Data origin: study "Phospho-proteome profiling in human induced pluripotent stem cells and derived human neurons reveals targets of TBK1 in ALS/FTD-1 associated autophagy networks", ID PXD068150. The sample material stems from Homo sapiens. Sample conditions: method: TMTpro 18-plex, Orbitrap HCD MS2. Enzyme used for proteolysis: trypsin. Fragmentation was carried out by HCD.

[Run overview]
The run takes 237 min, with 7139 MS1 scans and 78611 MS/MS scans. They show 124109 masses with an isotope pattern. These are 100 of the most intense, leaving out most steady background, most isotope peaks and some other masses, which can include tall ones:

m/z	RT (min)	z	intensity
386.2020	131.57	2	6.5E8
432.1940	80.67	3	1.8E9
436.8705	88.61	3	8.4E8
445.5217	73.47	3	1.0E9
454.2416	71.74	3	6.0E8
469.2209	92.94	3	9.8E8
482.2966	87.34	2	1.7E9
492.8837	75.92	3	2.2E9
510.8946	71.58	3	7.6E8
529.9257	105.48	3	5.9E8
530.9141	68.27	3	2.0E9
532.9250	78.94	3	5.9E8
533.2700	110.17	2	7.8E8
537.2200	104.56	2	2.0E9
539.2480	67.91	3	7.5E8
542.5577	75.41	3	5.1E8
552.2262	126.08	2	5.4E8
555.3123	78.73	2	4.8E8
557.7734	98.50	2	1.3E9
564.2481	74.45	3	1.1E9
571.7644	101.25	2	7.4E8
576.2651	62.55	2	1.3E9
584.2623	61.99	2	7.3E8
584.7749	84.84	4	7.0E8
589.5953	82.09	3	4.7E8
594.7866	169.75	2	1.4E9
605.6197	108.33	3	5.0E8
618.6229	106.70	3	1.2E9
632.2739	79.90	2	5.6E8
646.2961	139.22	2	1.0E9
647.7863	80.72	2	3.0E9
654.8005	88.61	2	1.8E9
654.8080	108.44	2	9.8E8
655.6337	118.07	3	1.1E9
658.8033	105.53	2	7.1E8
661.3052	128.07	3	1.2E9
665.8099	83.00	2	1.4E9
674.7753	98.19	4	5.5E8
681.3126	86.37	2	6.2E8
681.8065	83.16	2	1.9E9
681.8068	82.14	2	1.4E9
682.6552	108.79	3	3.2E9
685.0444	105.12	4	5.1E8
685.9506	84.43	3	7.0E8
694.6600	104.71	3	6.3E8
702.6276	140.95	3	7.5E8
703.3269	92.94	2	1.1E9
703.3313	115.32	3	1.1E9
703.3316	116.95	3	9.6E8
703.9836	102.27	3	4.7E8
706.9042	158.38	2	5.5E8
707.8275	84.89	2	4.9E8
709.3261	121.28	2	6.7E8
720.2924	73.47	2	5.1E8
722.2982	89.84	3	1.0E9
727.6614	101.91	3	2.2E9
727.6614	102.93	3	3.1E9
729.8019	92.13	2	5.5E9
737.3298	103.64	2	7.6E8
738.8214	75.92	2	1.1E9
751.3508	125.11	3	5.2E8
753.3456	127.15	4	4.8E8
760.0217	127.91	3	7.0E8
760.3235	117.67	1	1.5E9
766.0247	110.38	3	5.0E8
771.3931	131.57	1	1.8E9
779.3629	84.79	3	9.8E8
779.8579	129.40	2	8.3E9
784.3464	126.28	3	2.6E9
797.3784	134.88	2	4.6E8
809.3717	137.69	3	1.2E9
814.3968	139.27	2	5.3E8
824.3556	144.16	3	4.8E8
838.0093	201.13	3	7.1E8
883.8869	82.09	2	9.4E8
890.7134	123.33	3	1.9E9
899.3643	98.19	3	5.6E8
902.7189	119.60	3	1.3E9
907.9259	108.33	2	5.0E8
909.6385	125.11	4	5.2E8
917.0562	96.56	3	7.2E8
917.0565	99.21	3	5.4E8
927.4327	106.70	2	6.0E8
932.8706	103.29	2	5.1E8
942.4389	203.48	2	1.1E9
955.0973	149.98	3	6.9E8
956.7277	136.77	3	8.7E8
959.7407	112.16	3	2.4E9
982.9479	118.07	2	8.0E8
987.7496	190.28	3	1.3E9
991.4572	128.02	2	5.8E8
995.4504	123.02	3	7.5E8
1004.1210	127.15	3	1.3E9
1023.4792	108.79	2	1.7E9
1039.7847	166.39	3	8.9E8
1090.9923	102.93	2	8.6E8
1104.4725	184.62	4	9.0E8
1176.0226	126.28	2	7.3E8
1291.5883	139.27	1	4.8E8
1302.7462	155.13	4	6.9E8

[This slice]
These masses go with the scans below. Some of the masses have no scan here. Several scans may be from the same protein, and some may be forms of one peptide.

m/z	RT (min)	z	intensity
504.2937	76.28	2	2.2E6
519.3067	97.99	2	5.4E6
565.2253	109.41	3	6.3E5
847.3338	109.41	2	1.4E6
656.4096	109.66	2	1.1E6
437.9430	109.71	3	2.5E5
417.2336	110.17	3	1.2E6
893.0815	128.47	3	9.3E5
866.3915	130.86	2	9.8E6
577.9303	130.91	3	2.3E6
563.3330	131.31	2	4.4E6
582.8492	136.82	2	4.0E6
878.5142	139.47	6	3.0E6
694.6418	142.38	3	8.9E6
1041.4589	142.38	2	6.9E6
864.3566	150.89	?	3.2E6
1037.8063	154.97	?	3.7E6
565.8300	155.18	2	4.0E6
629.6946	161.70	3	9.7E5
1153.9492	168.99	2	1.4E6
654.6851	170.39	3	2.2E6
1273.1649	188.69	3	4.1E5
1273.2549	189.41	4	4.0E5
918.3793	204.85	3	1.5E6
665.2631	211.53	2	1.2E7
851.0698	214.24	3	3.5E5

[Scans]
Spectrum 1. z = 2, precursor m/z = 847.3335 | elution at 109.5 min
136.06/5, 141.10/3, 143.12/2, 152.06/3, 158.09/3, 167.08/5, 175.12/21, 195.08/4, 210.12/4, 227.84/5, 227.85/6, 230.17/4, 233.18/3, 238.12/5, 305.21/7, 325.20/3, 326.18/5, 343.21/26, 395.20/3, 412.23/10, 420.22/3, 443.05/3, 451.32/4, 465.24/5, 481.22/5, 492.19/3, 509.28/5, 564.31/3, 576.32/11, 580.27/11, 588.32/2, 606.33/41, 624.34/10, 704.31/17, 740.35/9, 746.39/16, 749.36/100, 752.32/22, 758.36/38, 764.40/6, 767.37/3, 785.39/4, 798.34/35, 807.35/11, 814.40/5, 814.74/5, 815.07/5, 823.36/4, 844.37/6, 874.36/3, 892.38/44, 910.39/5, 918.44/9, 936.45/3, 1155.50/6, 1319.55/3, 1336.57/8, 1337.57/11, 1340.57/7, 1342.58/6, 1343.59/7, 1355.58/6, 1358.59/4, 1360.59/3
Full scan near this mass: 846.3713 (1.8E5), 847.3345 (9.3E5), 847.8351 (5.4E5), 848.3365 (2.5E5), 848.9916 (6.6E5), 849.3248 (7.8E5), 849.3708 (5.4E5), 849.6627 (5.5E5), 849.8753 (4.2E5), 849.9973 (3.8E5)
Candidate sequences:
* (tmtpro)-C(cam)DGDAS(ph)PPS(ph)PAR [confident, 99%]
Source protein: Histone RNA hairpin-binding protein (SLBP, Q14493)
Labelled peaks:
158.09 y_1-NH3
175.12 y_1
305.21 tag ion
325.20 y_3-H2O
326.18 y_3-NH3
343.21 y_3
412.23 y_4-H3PO4
465.24 b_1
492.19 y_4-H2O
509.28 y_5-H3PO4
580.27 b_2
606.33 y_6-H3PO4
704.31 y_6
752.32 b_4
798.34 precursor-H3PO4++
823.36 b_5
844.37 y_8-H3PO4
892.38 b_6-H3PO4

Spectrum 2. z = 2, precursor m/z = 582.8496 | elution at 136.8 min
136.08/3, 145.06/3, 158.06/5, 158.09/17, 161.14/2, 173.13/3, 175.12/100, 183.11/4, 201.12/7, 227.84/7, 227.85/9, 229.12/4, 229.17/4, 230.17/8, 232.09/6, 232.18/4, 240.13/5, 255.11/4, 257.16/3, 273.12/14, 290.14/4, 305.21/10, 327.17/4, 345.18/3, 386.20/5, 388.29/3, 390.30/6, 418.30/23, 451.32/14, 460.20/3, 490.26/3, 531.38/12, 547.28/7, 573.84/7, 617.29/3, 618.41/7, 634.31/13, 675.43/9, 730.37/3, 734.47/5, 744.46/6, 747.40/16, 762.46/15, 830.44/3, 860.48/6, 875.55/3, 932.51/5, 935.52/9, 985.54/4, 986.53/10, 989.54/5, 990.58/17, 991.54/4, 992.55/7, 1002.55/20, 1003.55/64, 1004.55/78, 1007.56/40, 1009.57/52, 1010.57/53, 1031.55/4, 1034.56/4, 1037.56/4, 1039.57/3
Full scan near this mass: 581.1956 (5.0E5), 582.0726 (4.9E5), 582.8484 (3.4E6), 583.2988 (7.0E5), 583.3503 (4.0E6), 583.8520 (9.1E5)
Candidate sequences:
* (tmtpro)-LLSGSLDR [confident, 99%]
Source protein: U3 small nucleolar RNA-associated protein 15 homolog (UTP15, Q8TED0)
Labelled peaks:
158.09 y_1-NH3
175.12 y_1
232.09 int SGS
273.12 y_2-NH3
290.14 y_2
305.21 tag ion
345.18 int LSGS
386.20 y_3-NH3
390.30 a_1
418.30 b_1
490.26 y_4
531.38 b_2
547.28 y_5
573.84 precursor-H2O++
617.29 y_6-NH3
618.41 b_3
634.31 y_6
675.43 b_4
730.37 y_7-NH3
734.47 a_5
744.46 b_5-H2O
747.40 y_7
762.46 b_5
875.55 b_6
990.58 b_7

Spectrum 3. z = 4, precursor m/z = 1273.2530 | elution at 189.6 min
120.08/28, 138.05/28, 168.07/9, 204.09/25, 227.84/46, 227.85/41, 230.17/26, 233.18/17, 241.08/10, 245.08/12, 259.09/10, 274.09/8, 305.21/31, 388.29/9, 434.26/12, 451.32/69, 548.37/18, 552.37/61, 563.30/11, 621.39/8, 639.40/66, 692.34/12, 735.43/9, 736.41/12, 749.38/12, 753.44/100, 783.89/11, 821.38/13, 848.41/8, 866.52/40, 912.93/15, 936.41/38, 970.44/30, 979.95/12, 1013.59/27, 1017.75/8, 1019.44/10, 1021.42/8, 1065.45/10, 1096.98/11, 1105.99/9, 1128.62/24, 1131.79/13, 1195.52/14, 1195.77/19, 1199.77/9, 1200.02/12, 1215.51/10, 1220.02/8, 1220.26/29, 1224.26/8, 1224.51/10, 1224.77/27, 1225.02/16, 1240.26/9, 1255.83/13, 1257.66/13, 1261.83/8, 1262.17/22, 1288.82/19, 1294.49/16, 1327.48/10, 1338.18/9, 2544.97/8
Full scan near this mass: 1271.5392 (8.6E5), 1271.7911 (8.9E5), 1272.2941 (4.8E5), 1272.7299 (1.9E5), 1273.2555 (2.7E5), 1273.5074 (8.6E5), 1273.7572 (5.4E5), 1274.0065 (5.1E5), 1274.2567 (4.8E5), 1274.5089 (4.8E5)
Candidate sequences:
* (tmtpro)-EEEEDEK(tmtpro)S(ph)EEDSS(ph)DHDENEDEFS(ph)DEEDFLNSTK(tmtpro) [tentative, 55%]
* (tmtpro)-EEEEDEK(tmtpro)S(ph)EEDS(ph)SDHDENEDEFS(ph)DEEDFLNSTK(tmtpro) [doubtful, 25%]
* (tmtpro)-EEEEDEK(tmtpro)S(ph)EEDS(ph)S(ph)DHDENEDEFSDEEDFLNSTK(tmtpro) [doubtful, 20%]
Source protein: Deoxynucleotidyltransferase terminal-interacting protein 2 (DNTTIP2, Q5QJE6)
Labelled peaks for the first candidate:
120.08 imm F
241.08 int EE-H2O
245.08 int ED
259.09 int EE
305.21 tag ion
434.26 b_1
451.32 y_1
552.37 y_2
563.30 b_2
621.39 y_3-H2O
639.40 y_3
692.34 b_3
735.43 y_4-H2O
736.41 y_4-NH3
749.38 b_7++
753.44 y_4
783.89 b_8-H3PO4++
821.38 b_4
848.41 b_9-H3PO4++
866.52 y_5
912.93 b_10-H3PO4++
936.41 b_5
970.44 b_11-H3PO4++
1013.59 y_6
1019.44 b_11++
1065.45 b_6
1128.62 y_7
1225.02 y_18-H3PO4++
1257.66 y_8

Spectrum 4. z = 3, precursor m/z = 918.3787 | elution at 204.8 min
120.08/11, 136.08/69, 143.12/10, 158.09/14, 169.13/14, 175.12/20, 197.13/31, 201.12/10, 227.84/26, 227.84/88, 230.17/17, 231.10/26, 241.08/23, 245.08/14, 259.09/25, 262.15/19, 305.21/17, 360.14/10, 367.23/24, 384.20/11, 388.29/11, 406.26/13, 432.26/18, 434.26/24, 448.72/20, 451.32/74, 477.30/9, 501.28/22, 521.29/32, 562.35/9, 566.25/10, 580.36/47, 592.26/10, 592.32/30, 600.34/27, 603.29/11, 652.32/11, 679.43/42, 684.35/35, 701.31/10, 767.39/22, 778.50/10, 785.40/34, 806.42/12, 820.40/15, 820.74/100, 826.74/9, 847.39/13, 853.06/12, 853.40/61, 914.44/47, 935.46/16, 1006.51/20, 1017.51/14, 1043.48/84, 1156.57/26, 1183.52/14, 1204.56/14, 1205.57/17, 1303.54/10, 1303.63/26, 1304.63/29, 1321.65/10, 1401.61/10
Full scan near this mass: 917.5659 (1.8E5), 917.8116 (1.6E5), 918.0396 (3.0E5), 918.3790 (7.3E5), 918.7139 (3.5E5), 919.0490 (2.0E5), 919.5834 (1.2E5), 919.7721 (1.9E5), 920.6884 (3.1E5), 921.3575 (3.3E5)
Candidate sequences:
* (tmtpro)-ESYTEEIVS(ph)EAES(ph)HVS(ph)GISR [leaning, 75%]
Source protein: Deoxynucleotidyltransferase terminal-interacting protein 2 (DNTTIP2, Q5QJE6), if the peptide is right
Labelled peaks:
136.08 imm Y
158.09 y_1-NH3
175.12 y_1
262.15 y_2
305.21 tag ion
360.14 int TEE
406.26 a_1
432.26 y_4
434.26 b_1
501.28 y_5-H3PO4
521.29 b_2
600.34 y_6-H3PO4
684.35 b_3
767.39 b_4-H2O
785.40 b_4
914.44 b_5
1043.48 b_6
1156.57 b_7

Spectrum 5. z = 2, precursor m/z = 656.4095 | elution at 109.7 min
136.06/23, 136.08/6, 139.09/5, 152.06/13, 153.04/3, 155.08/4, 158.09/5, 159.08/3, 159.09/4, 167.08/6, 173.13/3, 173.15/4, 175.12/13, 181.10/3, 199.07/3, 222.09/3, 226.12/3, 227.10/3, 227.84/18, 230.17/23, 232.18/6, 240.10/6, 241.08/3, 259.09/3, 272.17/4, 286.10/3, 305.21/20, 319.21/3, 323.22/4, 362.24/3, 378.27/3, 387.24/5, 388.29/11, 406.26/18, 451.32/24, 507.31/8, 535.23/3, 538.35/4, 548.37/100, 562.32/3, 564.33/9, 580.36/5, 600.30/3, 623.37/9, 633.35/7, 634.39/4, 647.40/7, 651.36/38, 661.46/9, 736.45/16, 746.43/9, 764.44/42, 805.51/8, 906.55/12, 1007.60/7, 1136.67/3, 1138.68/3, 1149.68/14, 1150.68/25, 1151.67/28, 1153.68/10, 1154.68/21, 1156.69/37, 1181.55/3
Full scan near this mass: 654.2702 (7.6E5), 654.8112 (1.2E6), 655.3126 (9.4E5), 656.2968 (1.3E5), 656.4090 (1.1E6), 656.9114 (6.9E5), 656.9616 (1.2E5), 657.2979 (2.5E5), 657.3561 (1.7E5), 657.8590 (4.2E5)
Candidate sequences:
* (tmtpro)-TTGSLPK(tmtpro) [confident, 99%]
Source protein: Deoxynucleotidyltransferase terminal-interacting protein 2 (DNTTIP2, Q5QJE6)
Labelled peaks:
159.08 int TG
305.21 tag ion
378.27 a_1
406.26 b_1
451.32 y_1
507.31 b_2
548.37 y_2
564.33 b_3
623.37 a_4
633.35 b_4-H2O
647.40 precursor-H2O++
651.36 b_4
661.46 y_3
736.45 a_5
746.43 b_5-H2O
764.44 b_5
805.51 y_5
906.55 y_6

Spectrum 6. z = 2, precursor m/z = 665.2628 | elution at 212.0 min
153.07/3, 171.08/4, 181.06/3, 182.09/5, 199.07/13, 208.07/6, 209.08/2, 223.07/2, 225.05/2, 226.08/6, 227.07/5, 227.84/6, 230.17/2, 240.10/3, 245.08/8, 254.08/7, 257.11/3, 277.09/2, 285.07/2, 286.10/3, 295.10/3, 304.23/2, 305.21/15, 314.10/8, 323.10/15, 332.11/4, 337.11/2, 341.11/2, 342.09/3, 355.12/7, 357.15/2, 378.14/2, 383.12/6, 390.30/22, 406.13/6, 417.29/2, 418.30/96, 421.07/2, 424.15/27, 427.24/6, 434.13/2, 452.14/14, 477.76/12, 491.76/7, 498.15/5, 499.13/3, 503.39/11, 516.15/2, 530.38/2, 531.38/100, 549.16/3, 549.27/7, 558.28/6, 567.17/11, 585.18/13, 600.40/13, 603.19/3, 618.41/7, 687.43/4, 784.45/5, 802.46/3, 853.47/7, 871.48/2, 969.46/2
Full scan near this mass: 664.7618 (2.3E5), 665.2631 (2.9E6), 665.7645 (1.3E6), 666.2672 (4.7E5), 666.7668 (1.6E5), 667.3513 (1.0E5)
Candidate sequences:
* (tmtpro)-LISS(ph)DS(ph)ED [fairly confident, 85%]
* (tmtpro)-LIS(ph)SDS(ph)ED [doubtful, 15%]
Source protein: Telomeric repeat-binding factor 1 (TERF1, P54274)
Labelled peaks for the first candidate:
245.08 y_2-H2O
305.21 tag ion
332.11 y_3-H3PO4
390.30 a_1
418.30 b_1
503.39 a_2
531.38 b_2
600.40 b_3-H2O
618.41 b_3
687.43 b_4-H3PO4
802.46 b_5-H3PO4
969.46 b_6-H3PO4

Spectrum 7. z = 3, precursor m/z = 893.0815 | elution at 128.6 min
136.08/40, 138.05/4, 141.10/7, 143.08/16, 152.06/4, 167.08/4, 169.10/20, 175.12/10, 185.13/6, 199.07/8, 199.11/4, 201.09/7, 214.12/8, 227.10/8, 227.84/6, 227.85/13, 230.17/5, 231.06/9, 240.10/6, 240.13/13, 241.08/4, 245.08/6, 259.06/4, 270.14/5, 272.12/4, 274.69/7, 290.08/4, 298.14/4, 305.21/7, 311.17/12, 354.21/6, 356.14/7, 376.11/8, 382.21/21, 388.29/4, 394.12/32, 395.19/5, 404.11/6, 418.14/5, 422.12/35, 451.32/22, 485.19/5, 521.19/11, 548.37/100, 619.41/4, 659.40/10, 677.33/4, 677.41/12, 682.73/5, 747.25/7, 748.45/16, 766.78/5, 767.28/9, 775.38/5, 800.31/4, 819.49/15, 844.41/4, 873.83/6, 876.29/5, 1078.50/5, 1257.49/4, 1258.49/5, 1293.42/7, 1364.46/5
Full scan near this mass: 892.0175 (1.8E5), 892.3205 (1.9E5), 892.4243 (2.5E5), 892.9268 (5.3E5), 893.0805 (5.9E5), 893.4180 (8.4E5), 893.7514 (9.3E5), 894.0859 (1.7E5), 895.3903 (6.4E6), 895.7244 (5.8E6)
Candidate sequences:
* AAAPAPEEEM(ox)DEC(cam)EQALAAEPK(tmtpro) [fairly confident, 90%]
Source protein: Elongation factor 1-gamma (EEF1G, P26641)
Labelled peaks:
143.08 b_2
214.12 b_3
240.13 int AAP
272.12 int AAE
274.69 y_2++
298.14 int APE
305.21 tag ion
311.17 b_4
354.21 a_5
356.14 int PEE
382.21 b_5
395.19 int PAPE
418.14 int C(cam)EQ
451.32 y_1
485.19 int PEEE
548.37 y_2
659.40 y_3-H2O
677.41 y_3
747.25 int PEEEM(ox)D
748.45 y_4
819.49 y_5
1257.49 b_12
1258.49 b_12 13C

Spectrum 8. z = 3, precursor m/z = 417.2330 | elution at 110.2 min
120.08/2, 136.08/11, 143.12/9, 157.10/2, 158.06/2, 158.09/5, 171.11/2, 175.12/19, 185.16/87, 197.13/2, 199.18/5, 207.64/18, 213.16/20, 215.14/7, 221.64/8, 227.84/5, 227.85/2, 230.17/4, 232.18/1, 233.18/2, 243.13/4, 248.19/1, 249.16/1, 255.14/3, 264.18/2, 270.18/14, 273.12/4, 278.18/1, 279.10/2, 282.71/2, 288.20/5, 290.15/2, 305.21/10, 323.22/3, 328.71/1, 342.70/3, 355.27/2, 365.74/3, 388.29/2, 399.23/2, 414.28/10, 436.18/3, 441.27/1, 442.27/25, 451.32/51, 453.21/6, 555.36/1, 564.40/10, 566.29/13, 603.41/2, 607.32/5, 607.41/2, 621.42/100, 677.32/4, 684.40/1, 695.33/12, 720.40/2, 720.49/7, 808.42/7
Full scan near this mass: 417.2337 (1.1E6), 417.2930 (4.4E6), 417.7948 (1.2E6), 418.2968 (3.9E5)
Candidate sequences:
* (tmtpro)-HLELYDR [confident, 99%]
Source protein: U3 small nucleolar RNA-associated protein 15 homolog (UTP15, Q8TED0)
Labelled peaks:
136.08 imm Y
158.09 y_1-NH3
175.12 y_1
221.64 b_1++
273.12 y_2-NH3
278.18 b_2++
290.15 y_2
305.21 tag ion
342.70 b_3++
414.28 a_1
436.18 y_3-NH3
442.27 b_1
453.21 y_3
555.36 b_2
566.29 y_4
677.32 y_5-H2O
684.40 b_3
695.33 y_5
808.42 y_6

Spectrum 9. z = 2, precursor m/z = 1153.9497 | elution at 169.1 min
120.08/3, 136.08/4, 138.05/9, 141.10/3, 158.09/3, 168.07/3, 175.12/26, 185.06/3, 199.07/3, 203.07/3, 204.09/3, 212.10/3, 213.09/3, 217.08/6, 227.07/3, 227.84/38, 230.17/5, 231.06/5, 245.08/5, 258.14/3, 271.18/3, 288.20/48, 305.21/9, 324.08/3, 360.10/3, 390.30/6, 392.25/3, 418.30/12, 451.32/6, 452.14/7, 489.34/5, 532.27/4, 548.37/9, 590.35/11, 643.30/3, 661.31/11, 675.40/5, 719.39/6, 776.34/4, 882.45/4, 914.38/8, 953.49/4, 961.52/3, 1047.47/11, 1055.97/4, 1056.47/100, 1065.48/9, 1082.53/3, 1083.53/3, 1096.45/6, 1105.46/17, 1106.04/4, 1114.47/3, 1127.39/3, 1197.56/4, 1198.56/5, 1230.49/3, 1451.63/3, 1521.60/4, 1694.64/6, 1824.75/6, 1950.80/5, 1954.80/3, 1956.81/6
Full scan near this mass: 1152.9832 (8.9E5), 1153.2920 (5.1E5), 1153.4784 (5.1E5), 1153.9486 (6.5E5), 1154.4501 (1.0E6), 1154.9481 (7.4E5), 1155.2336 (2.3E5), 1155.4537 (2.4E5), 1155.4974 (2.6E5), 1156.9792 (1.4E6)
Candidate sequences:
* (tmtpro)-IGDEYAEDS(ph)S(ph)DEEDIR [confident, 99%]
Source protein: Ribosome biogenesis protein BOP1 (BOP1, Q14137)
Labelled peaks:
136.08 imm Y
158.09 y_1-NH3
175.12 y_1
271.18 y_2-NH3
288.20 y_2
305.21 tag ion
390.30 a_1
418.30 b_1
532.27 y_4
590.35 b_3
643.30 y_5-H2O
661.31 y_5
719.39 b_4
776.34 y_6
882.45 b_5
953.49 b_6
1082.53 b_7
1083.53 b_7 13C
1127.39 y_9-H3PO4
1197.56 b_8
1198.56 b_8 13C

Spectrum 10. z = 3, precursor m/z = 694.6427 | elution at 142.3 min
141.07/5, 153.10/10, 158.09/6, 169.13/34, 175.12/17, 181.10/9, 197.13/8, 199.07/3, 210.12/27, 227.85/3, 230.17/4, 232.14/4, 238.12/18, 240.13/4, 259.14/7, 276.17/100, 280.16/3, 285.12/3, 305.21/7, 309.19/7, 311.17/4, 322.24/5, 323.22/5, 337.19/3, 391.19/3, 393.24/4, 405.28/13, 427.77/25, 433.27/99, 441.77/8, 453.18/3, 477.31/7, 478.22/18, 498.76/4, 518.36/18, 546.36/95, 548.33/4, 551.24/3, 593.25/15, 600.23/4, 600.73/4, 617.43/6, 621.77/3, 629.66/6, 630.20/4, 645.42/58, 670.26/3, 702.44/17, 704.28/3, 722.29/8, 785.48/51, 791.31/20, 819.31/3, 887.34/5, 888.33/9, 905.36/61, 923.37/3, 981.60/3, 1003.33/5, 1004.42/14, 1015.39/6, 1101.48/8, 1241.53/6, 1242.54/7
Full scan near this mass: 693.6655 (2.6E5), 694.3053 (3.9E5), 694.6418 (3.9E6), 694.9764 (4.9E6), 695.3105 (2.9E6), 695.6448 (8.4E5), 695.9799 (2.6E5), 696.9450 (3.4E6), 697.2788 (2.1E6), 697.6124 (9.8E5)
Candidate sequences:
* (tmtpro)-QIVGT(ph)PVNS(ph)EDSDTR [confident, 99%]
Source protein: Deoxynucleotidyltransferase terminal-interacting protein 2 (DNTTIP2, Q5QJE6)
Labelled peaks:
158.09 y_1-NH3
169.13 int PV-CO
175.12 y_1
197.13 int PV
259.14 y_2-NH3
276.17 y_2
305.21 tag ion
311.17 int PVN
391.19 y_3
405.28 a_1
433.27 b_1
453.18 y_8-H3PO4++
478.22 y_4
518.36 a_2
546.36 b_2
551.24 y_10-H3PO4++
593.25 y_5
600.23 y_10++
600.73 y_10++ 13C
617.43 a_3
645.42 b_3
670.26 y_12-H3PO4++
702.44 b_4
704.28 y_6-H2O
722.29 y_6
785.48 b_5-H3PO4
791.31 y_7-H3PO4
905.36 y_8-H3PO4
981.60 b_7-H3PO4
1003.33 y_8
1004.42 y_9-H3PO4
1101.48 y_10-H3PO4

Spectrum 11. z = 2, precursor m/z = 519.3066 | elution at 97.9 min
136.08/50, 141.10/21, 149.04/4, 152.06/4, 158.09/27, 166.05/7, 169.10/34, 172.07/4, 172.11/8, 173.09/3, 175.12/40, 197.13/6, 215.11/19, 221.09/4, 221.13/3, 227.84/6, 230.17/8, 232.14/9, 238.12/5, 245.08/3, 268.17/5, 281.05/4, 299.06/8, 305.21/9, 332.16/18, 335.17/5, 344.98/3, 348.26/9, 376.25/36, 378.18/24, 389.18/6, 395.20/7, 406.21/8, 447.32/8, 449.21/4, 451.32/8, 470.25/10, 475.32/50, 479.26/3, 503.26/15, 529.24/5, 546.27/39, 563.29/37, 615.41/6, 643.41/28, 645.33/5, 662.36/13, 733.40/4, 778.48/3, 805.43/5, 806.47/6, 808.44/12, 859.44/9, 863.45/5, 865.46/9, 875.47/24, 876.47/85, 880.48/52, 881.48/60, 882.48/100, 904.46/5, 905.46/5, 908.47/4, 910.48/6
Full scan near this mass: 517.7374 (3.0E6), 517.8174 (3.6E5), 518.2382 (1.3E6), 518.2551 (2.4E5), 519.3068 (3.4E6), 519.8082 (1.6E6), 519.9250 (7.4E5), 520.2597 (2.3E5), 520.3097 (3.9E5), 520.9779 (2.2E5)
Candidate sequences:
* (tmtpro)-AVPAYGR [confident, 99%]
Source protein: Ribosome biogenesis protein BOP1 (BOP1, Q14137)
Labelled peaks:
136.08 imm Y
158.09 y_1-NH3
175.12 y_1
215.11 y_2-NH3
232.14 y_2
268.17 int VPA
305.21 tag ion
332.16 int PAY
348.26 a_1
376.25 b_1
378.18 y_3-NH3
389.18 int PAYG
395.20 y_3
447.32 a_2
449.21 y_4-NH3
475.32 b_2
546.27 y_5-NH3
563.29 y_5
615.41 a_4
643.41 b_4
645.33 y_6-NH3
662.36 y_6
778.48 a_5
806.47 b_5

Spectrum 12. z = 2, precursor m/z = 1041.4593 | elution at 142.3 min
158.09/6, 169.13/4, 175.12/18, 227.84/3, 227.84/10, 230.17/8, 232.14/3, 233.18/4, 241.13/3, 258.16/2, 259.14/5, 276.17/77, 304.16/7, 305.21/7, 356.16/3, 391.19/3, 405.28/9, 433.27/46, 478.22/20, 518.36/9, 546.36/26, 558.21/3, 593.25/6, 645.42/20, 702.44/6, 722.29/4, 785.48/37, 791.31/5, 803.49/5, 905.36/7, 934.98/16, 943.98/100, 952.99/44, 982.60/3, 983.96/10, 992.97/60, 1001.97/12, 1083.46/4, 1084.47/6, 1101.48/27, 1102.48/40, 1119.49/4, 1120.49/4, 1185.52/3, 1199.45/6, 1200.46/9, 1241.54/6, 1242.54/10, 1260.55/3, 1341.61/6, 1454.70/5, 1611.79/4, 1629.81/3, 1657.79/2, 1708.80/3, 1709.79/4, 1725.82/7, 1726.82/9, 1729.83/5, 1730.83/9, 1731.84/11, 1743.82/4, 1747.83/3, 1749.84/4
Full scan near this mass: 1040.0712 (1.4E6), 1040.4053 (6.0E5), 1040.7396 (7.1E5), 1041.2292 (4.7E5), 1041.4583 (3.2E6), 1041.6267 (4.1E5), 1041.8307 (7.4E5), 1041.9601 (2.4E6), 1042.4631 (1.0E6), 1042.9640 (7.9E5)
The same neutral mass as scan 10, in a different charge state and at about the same time. Recurring here: scan 10's b_3, b_4, y_1, y_2, y_3, y_4, y_5 and y_6.
Candidate sequences:
* (tmtpro)-QIVGT(ph)PVNS(ph)EDSDTR [confident, 99%]
Source protein: Deoxynucleotidyltransferase terminal-interacting protein 2 (DNTTIP2, Q5QJE6)
Labelled peaks:
158.09 y_1-NH3
175.12 y_1
258.16 y_2-H2O
259.14 y_2-NH3
276.17 y_2
305.21 tag ion
391.19 y_3
405.28 a_1
433.27 b_1
478.22 y_4
518.36 a_2
546.36 b_2
593.25 y_5
645.42 b_3
702.44 b_4
722.29 y_6
785.48 b_5-H3PO4
791.31 y_7-H3PO4
905.36 y_8-H3PO4
1101.48 y_10-H3PO4
1199.45 y_10
1200.46 y_10 13C

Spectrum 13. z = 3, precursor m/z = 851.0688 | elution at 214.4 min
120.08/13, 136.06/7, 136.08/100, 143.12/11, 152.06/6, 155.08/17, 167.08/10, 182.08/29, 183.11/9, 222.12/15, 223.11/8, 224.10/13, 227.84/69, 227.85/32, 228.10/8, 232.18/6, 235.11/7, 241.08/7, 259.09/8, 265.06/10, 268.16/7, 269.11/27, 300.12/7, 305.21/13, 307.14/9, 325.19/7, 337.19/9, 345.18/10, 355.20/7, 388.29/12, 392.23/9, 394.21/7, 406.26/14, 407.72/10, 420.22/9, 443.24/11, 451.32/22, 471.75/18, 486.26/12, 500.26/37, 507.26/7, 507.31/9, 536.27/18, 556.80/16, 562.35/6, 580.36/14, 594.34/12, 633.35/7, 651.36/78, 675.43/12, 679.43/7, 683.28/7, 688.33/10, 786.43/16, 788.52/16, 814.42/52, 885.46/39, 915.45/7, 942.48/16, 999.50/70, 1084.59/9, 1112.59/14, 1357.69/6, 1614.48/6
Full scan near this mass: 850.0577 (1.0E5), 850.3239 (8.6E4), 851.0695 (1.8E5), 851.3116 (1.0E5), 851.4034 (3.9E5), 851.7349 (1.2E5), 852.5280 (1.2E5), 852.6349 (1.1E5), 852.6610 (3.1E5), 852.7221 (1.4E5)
Candidate sequences:
* (tmtpro)-TTSGYAGGLSSAYGGLTS(ph)PGLSY [leaning, 70%]
* (tmtpro)-TTSGYAGGLSSAYGGLT(ph)SPGLSY [doubtful, 15%]
* (tmtpro)-TTSGYAGGLSSAY(ph)GGLTSPGLSY [doubtful, 10%]
Source protein: Keratin, type II cytoskeletal 8 (KRT8, P05787) (or a close relative)
Labelled peaks for the first candidate:
136.08 imm Y
155.08 int PG
182.08 y_1
235.11 int YA
265.06 int S(ph)P
268.16 int PGL
269.11 y_2
305.21 tag ion
355.20 int PGLS
406.26 b_1
507.31 b_2
536.27 y_5
594.34 b_3
633.35 b_4-H2O
651.36 b_4
786.43 a_5
814.42 b_5
885.46 b_6
942.48 b_7
999.50 b_8
1084.59 a_9
1112.59 b_9
1357.69 b_12

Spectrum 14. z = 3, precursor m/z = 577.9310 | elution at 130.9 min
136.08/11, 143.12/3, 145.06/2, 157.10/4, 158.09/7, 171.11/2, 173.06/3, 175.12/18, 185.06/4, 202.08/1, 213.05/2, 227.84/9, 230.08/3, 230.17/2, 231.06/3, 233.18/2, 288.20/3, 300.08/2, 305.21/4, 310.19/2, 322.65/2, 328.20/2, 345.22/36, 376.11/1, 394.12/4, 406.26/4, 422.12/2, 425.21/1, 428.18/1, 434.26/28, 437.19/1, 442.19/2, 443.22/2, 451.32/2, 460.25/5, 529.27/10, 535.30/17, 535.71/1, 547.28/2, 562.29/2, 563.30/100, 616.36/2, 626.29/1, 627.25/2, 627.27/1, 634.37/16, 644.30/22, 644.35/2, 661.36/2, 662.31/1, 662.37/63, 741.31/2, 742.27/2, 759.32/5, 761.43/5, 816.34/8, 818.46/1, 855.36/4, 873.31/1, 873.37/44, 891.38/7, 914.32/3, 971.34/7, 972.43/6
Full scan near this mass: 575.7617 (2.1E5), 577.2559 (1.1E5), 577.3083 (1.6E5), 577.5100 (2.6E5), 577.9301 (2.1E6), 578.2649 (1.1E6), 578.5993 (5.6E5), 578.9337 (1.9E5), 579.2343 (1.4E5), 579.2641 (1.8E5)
Candidate sequences:
* (tmtpro)-EEVVGGDDS(ph)DGLR [confident, 99%]
Source protein: Transcriptional repressor protein YY1 (YY1, P25490)
Labelled peaks:
143.12 int GL-CO
145.06 int GD-CO
157.10 int VG
158.09 y_1-NH3
171.11 int GL
173.06 int GD
175.12 y_1
230.08 int GGD
231.06 int DD
288.20 y_2
305.21 tag ion
322.65 y_6-H3PO4++
328.20 y_3-NH3
345.22 y_3
406.26 a_1
434.26 b_1
437.19 y_9-H3PO4++
443.22 y_4-NH3
460.25 y_4
529.27 y_5-H3PO4
535.30 a_2
535.71 y_10++
563.30 b_2
627.25 y_5
634.37 a_3
644.30 y_6-H3PO4
644.35 b_3-H2O
662.37 b_3
742.27 y_6
759.32 y_7-H3PO4
761.43 b_4
816.34 y_8-H3PO4
818.46 b_5
873.37 y_9-H3PO4
914.32 y_8
971.34 y_9
972.43 y_10-H3PO4

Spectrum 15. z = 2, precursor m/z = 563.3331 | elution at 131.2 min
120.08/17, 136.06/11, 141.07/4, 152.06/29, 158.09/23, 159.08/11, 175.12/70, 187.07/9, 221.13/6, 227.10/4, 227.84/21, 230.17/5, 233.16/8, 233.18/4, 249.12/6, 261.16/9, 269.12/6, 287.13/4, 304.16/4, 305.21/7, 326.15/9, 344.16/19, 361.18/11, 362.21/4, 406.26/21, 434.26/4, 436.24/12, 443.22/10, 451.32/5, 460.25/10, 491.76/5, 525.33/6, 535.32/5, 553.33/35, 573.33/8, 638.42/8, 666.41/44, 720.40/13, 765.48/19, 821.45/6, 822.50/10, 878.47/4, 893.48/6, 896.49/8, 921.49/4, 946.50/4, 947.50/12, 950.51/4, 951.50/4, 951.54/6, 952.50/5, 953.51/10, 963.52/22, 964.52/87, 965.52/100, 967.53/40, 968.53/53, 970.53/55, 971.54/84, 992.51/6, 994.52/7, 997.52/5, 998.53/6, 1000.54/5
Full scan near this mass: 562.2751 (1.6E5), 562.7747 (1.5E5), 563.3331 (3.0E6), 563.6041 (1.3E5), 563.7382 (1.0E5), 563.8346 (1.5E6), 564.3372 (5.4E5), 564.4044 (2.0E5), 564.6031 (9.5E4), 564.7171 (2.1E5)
Candidate sequences:
* (tmtpro)-TFLVGER [confident, 99%]
Source protein: Elongation factor 1-gamma (EEF1G, P26641)
Labelled peaks:
120.08 imm F
158.09 y_1-NH3
175.12 y_1
287.13 y_2-NH3
304.16 y_2
305.21 tag ion
344.16 y_3-NH3
361.18 y_3
406.26 b_1
443.22 y_4-NH3
460.25 y_4
525.33 a_2
535.32 b_2-H2O
553.33 b_2
573.33 y_5
638.42 a_3
666.41 b_3
720.40 y_6
765.48 b_4
822.50 b_5
951.54 b_6

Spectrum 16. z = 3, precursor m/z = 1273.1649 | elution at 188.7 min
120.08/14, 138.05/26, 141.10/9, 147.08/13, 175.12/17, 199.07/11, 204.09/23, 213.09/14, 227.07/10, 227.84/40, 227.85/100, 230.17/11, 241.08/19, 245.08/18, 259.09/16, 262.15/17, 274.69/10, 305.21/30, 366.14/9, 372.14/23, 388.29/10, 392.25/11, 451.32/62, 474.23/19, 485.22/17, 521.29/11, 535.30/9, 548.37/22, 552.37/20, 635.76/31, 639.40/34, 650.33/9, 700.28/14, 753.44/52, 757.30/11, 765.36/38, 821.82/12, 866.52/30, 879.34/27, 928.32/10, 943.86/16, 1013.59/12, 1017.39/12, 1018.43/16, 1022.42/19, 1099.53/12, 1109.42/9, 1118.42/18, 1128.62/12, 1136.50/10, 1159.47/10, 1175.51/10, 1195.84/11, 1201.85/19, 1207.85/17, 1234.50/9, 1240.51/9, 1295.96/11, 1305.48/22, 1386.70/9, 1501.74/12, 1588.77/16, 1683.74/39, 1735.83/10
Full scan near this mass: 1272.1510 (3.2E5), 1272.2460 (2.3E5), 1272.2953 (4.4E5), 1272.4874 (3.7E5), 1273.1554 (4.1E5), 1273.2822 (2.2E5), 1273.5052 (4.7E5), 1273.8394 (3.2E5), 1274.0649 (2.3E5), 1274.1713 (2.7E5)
Candidate sequences:
* (tmtpro)-SEEDS(ph)S(ph)DHDENEDEFSDEEDFLNSTK(tmtpro) [confident, 99%]
Source protein: Deoxynucleotidyltransferase terminal-interacting protein 2 (DNTTIP2, Q5QJE6)
Labelled peaks:
120.08 imm F
305.21 tag ion
392.25 b_1
451.32 y_1
521.29 b_2
552.37 y_2
639.40 y_3
650.33 b_3
753.44 y_4
765.36 b_4
866.52 y_5
928.32 b_13-H3PO4++
1013.59 y_6
1128.62 y_7
1240.51 precursor-H3PO4+++
1386.70 y_9
1501.74 y_10
1588.77 y_11
1735.83 y_12

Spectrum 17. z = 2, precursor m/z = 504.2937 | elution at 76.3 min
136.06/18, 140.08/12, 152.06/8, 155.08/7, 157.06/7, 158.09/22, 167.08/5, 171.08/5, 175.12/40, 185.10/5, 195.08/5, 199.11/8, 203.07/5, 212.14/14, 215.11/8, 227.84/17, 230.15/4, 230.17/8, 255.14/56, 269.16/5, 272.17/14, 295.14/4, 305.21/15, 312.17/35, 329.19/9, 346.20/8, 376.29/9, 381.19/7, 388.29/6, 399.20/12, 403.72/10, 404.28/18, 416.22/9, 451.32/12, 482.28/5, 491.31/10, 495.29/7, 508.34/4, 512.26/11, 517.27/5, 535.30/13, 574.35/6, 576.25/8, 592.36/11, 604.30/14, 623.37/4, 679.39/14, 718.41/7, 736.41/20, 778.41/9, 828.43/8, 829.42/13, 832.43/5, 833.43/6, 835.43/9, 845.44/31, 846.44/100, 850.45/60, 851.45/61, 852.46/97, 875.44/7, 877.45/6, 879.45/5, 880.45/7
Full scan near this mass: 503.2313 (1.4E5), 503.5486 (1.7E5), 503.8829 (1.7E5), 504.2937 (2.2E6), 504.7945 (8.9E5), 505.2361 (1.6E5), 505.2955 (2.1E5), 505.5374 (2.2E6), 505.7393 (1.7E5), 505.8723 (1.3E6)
Candidate sequences:
* (tmtpro)-VSTSGPR [confident, 99%]
Source protein: Keratin, type II cytoskeletal 8 (KRT8, P05787) (or a close relative)
Labelled peaks:
158.09 y_1-NH3
175.12 y_1
255.14 y_2-NH3
272.17 y_2
305.21 tag ion
312.17 y_3-NH3
329.19 y_3
376.29 a_1
399.20 y_4-NH3
404.28 b_1
416.22 y_4
491.31 b_2
495.29 precursor-H2O++
517.27 y_5
574.35 b_3-H2O
592.36 b_3
604.30 y_6
679.39 b_4
718.41 b_5-H2O
736.41 b_5

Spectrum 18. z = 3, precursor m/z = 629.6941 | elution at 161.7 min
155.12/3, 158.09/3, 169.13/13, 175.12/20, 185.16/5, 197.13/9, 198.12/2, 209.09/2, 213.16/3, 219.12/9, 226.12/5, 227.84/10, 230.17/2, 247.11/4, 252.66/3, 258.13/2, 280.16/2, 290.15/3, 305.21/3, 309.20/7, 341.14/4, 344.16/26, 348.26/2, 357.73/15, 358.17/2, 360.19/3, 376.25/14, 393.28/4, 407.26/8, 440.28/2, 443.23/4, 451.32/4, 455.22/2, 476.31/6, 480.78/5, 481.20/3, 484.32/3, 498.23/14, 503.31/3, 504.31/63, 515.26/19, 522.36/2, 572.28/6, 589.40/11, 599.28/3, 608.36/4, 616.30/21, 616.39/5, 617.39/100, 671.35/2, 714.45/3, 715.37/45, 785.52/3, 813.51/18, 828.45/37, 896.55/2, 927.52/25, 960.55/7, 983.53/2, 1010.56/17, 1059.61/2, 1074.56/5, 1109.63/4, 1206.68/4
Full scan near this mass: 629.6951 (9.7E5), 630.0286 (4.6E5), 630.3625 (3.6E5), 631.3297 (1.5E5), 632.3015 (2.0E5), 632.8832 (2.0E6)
Candidate sequences:
* (tmtpro)-AQLPVM(ox)VIVTPQDR [confident, 99%]
Source protein: Nucleolar protein 6 (NOL6, Q9H6R4)
Labelled peaks:
158.09 y_1-NH3
169.13 int PV-CO
175.12 y_1
185.16 int VI-CO
197.13 int PV
198.12 int PQ-CO
213.16 int VI
219.12 int VM(ox)-CO
226.12 int PQ
247.11 int VM(ox)
258.13 y_4++
290.15 y_2
305.21 tag ion
341.14 int PQD
344.16 int PVM(ox)
348.26 a_1
360.19 int M(ox)VI
376.25 b_1
443.23 int PVM(ox)V
476.31 a_2
498.23 y_4-NH3
504.31 b_2
515.26 y_4
589.40 a_3
599.28 y_5-NH3
608.36 precursor-CH4SO+++
616.30 y_5
617.39 b_3
714.45 b_4
715.37 y_6
785.52 a_5
813.51 b_5
828.45 y_7
896.55 b_6-CH4SO
927.52 y_8
960.55 b_6
1010.56 y_9-CH4SO
1059.61 b_7
1074.56 y_9
1109.63 y_10-CH4SO
1206.68 y_11-CH4SO

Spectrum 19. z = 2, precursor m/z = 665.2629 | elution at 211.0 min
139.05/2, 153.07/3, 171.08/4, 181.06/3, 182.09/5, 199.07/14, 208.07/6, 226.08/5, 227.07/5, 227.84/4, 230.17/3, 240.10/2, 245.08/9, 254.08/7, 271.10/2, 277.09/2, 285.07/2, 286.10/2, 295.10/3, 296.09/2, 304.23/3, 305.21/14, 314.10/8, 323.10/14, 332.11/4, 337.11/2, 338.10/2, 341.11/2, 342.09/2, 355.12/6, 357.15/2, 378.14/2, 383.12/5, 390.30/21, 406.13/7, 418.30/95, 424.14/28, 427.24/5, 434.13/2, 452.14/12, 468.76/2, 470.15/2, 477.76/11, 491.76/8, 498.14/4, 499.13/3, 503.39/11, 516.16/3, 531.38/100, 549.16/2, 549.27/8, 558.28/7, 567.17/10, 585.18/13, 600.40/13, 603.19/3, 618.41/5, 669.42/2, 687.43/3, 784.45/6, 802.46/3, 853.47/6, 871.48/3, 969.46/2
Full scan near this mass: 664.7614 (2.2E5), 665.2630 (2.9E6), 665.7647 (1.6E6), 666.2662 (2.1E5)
The same precursor as scan 6. Recurring here: scan 6's b_1, b_2 and b_3.
Candidate sequences:
* (tmtpro)-LISS(ph)DS(ph)ED [fairly confident, 85%]
* (tmtpro)-LIS(ph)SDS(ph)ED [doubtful, 15%]
Source protein: Telomeric repeat-binding factor 1 (TERF1, P54274)
Labelled peaks for the first candidate:
245.08 y_2-H2O
305.21 tag ion
332.11 y_3-H3PO4
390.30 a_1
418.30 b_1
503.39 a_2
531.38 b_2
600.40 b_3-H2O
618.41 b_3
687.43 b_4-H3PO4
802.46 b_5-H3PO4
969.46 b_6-H3PO4

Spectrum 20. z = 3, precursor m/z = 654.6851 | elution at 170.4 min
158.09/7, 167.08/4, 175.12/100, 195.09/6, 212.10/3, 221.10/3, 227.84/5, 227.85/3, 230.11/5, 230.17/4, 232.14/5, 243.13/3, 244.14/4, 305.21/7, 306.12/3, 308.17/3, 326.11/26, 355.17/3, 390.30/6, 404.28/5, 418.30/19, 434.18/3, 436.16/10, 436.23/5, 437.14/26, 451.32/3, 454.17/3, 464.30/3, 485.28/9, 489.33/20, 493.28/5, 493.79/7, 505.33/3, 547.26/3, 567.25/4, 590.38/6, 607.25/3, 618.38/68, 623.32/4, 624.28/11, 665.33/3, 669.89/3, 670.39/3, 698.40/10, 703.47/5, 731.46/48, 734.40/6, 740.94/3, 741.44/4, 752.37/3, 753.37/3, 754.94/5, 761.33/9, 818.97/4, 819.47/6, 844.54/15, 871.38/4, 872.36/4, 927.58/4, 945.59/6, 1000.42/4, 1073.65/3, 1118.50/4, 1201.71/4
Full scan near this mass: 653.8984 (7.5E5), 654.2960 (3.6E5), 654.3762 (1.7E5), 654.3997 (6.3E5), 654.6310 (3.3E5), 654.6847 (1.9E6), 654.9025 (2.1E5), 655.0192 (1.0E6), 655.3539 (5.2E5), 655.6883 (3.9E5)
Candidate sequences:
* (tmtpro)-LAELLTQQHGLQC(triox)R [fairly confident, 90%]
Source protein: Nucleolar protein 6 (NOL6, Q9H6R4)
Labelled peaks:
158.09 y_1-NH3
175.12 y_1
195.09 int HG
212.10 int TQ-H2O
230.11 int TQ
243.13 int EL
305.21 tag ion
308.17 int HGL
326.11 y_2
390.30 a_1
418.30 b_1
436.16 y_3-H2O
436.23 int QHGL
437.14 y_3-NH3
454.17 y_3
489.33 b_2
567.25 y_4
590.38 a_3
607.25 y_5-NH3
618.38 b_3
624.28 y_5
669.89 b_9++
670.39 b_9++ 13C
698.40 b_10++
703.47 a_4
731.46 b_4
754.94 b_11++
761.33 y_6
818.97 b_12++
819.47 b_12++ 13C
844.54 b_5
872.36 y_7-NH3
927.58 b_6-H2O
945.59 b_6
1000.42 y_8-NH3
1073.65 b_7
1118.50 y_9
1201.71 b_8

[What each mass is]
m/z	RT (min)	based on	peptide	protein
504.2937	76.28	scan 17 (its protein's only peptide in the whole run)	(tmtpro)-VSTSGPR	KRT8 (or a close relative) (rests on one peptide)
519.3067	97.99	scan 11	(tmtpro)-AVPAYGR	BOP1
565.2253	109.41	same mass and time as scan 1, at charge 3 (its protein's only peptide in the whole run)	(tmtpro)-C(cam)DGDAS(ph)PPS(ph)PAR	SLBP (rests on one peptide)
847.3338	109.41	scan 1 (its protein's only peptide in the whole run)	(tmtpro)-C(cam)DGDAS(ph)PPS(ph)PAR	SLBP (rests on one peptide)
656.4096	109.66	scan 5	(tmtpro)-TTGSLPK(tmtpro)	DNTTIP2
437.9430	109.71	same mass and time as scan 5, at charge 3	(tmtpro)-TTGSLPK(tmtpro)	DNTTIP2
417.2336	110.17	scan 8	(tmtpro)-HLELYDR	UTP15
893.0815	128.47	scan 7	AAAPAPEEEM(ox)DEC(cam)EQALAAEPK(tmtpro)	EEF1G
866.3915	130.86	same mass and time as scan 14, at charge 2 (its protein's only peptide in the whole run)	(tmtpro)-EEVVGGDDS(ph)DGLR	YY1 (rests on one peptide)
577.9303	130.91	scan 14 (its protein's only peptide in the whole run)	(tmtpro)-EEVVGGDDS(ph)DGLR	YY1 (rests on one peptide)
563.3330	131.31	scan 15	(tmtpro)-TFLVGER	EEF1G
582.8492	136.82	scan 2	(tmtpro)-LLSGSLDR	UTP15
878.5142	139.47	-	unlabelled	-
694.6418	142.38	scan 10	(tmtpro)-QIVGT(ph)PVNS(ph)EDSDTR	DNTTIP2
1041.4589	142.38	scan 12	(tmtpro)-QIVGT(ph)PVNS(ph)EDSDTR	DNTTIP2
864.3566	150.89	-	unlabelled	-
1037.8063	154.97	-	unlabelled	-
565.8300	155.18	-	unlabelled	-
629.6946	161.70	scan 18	(tmtpro)-AQLPVM(ox)VIVTPQDR	NOL6
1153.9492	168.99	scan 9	(tmtpro)-IGDEYAEDS(ph)S(ph)DEEDIR	BOP1
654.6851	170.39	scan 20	(tmtpro)-LAELLTQQHGLQC(triox)R	NOL6
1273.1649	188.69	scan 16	(tmtpro)-SEEDS(ph)S(ph)DHDENEDEFSDEEDFLNSTK(tmtpro)	DNTTIP2
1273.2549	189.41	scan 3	(tmtpro)-EEEEDEK(tmtpro)S(ph)EEDSS(ph)DHDENEDEFS(ph)DEEDFLNSTK(tmtpro) (site uncertain)	DNTTIP2
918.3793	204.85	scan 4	(tmtpro)-ESYTEEIVS(ph)EAES(ph)HVS(ph)GISR (uncertain)	DNTTIP2, if the peptide is right
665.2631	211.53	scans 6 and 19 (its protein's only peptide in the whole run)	(tmtpro)-LISS(ph)DS(ph)ED (site uncertain)	TERF1 (rests on one peptide)
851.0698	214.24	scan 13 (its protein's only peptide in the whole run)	(tmtpro)-TTSGYAGGLSSAYGGLTS(ph)PGLSY (site uncertain)	KRT8 (or a close relative) (rests on one peptide)

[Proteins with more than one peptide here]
- Scans 2 and 8: 2 peptides of U3 small nucleolar RNA-associated protein 15 homolog (UTP15, Q8TED0). These scans cover residues 263-270 and 360-366 of its 518 residues.
- Scans 3, 5, 10, 12 and 16: 4 peptides of Deoxynucleotidyltransferase terminal-interacting protein 2 (DNTTIP2, Q5QJE6). These scans cover residues 71-77, 228-242 and 521-553 of its 756 residues. Scan 4 may belong here too.
- Scans 7 and 15: 2 peptides of Elongation factor 1-gamma (EEF1G, P26641). These scans cover residues 150-156 and 254-275 of its 437 residues.
- Scans 9 and 11: 2 peptides of Ribosome biogenesis protein BOP1 (BOP1, Q14137). These scans cover residues 118-133 and 352-358 of its 746 residues.
- Scans 13 and 17: 2 peptides of Keratin, type II cytoskeletal 8 (KRT8, P05787). These scans cover residues 12-18 and 415-437 of its 483 residues.
- Scans 18 and 20: 2 peptides of Nucleolar protein 6 (NOL6, Q9H6R4). These scans cover residues 765-778 and 942-955 of its 1146 residues.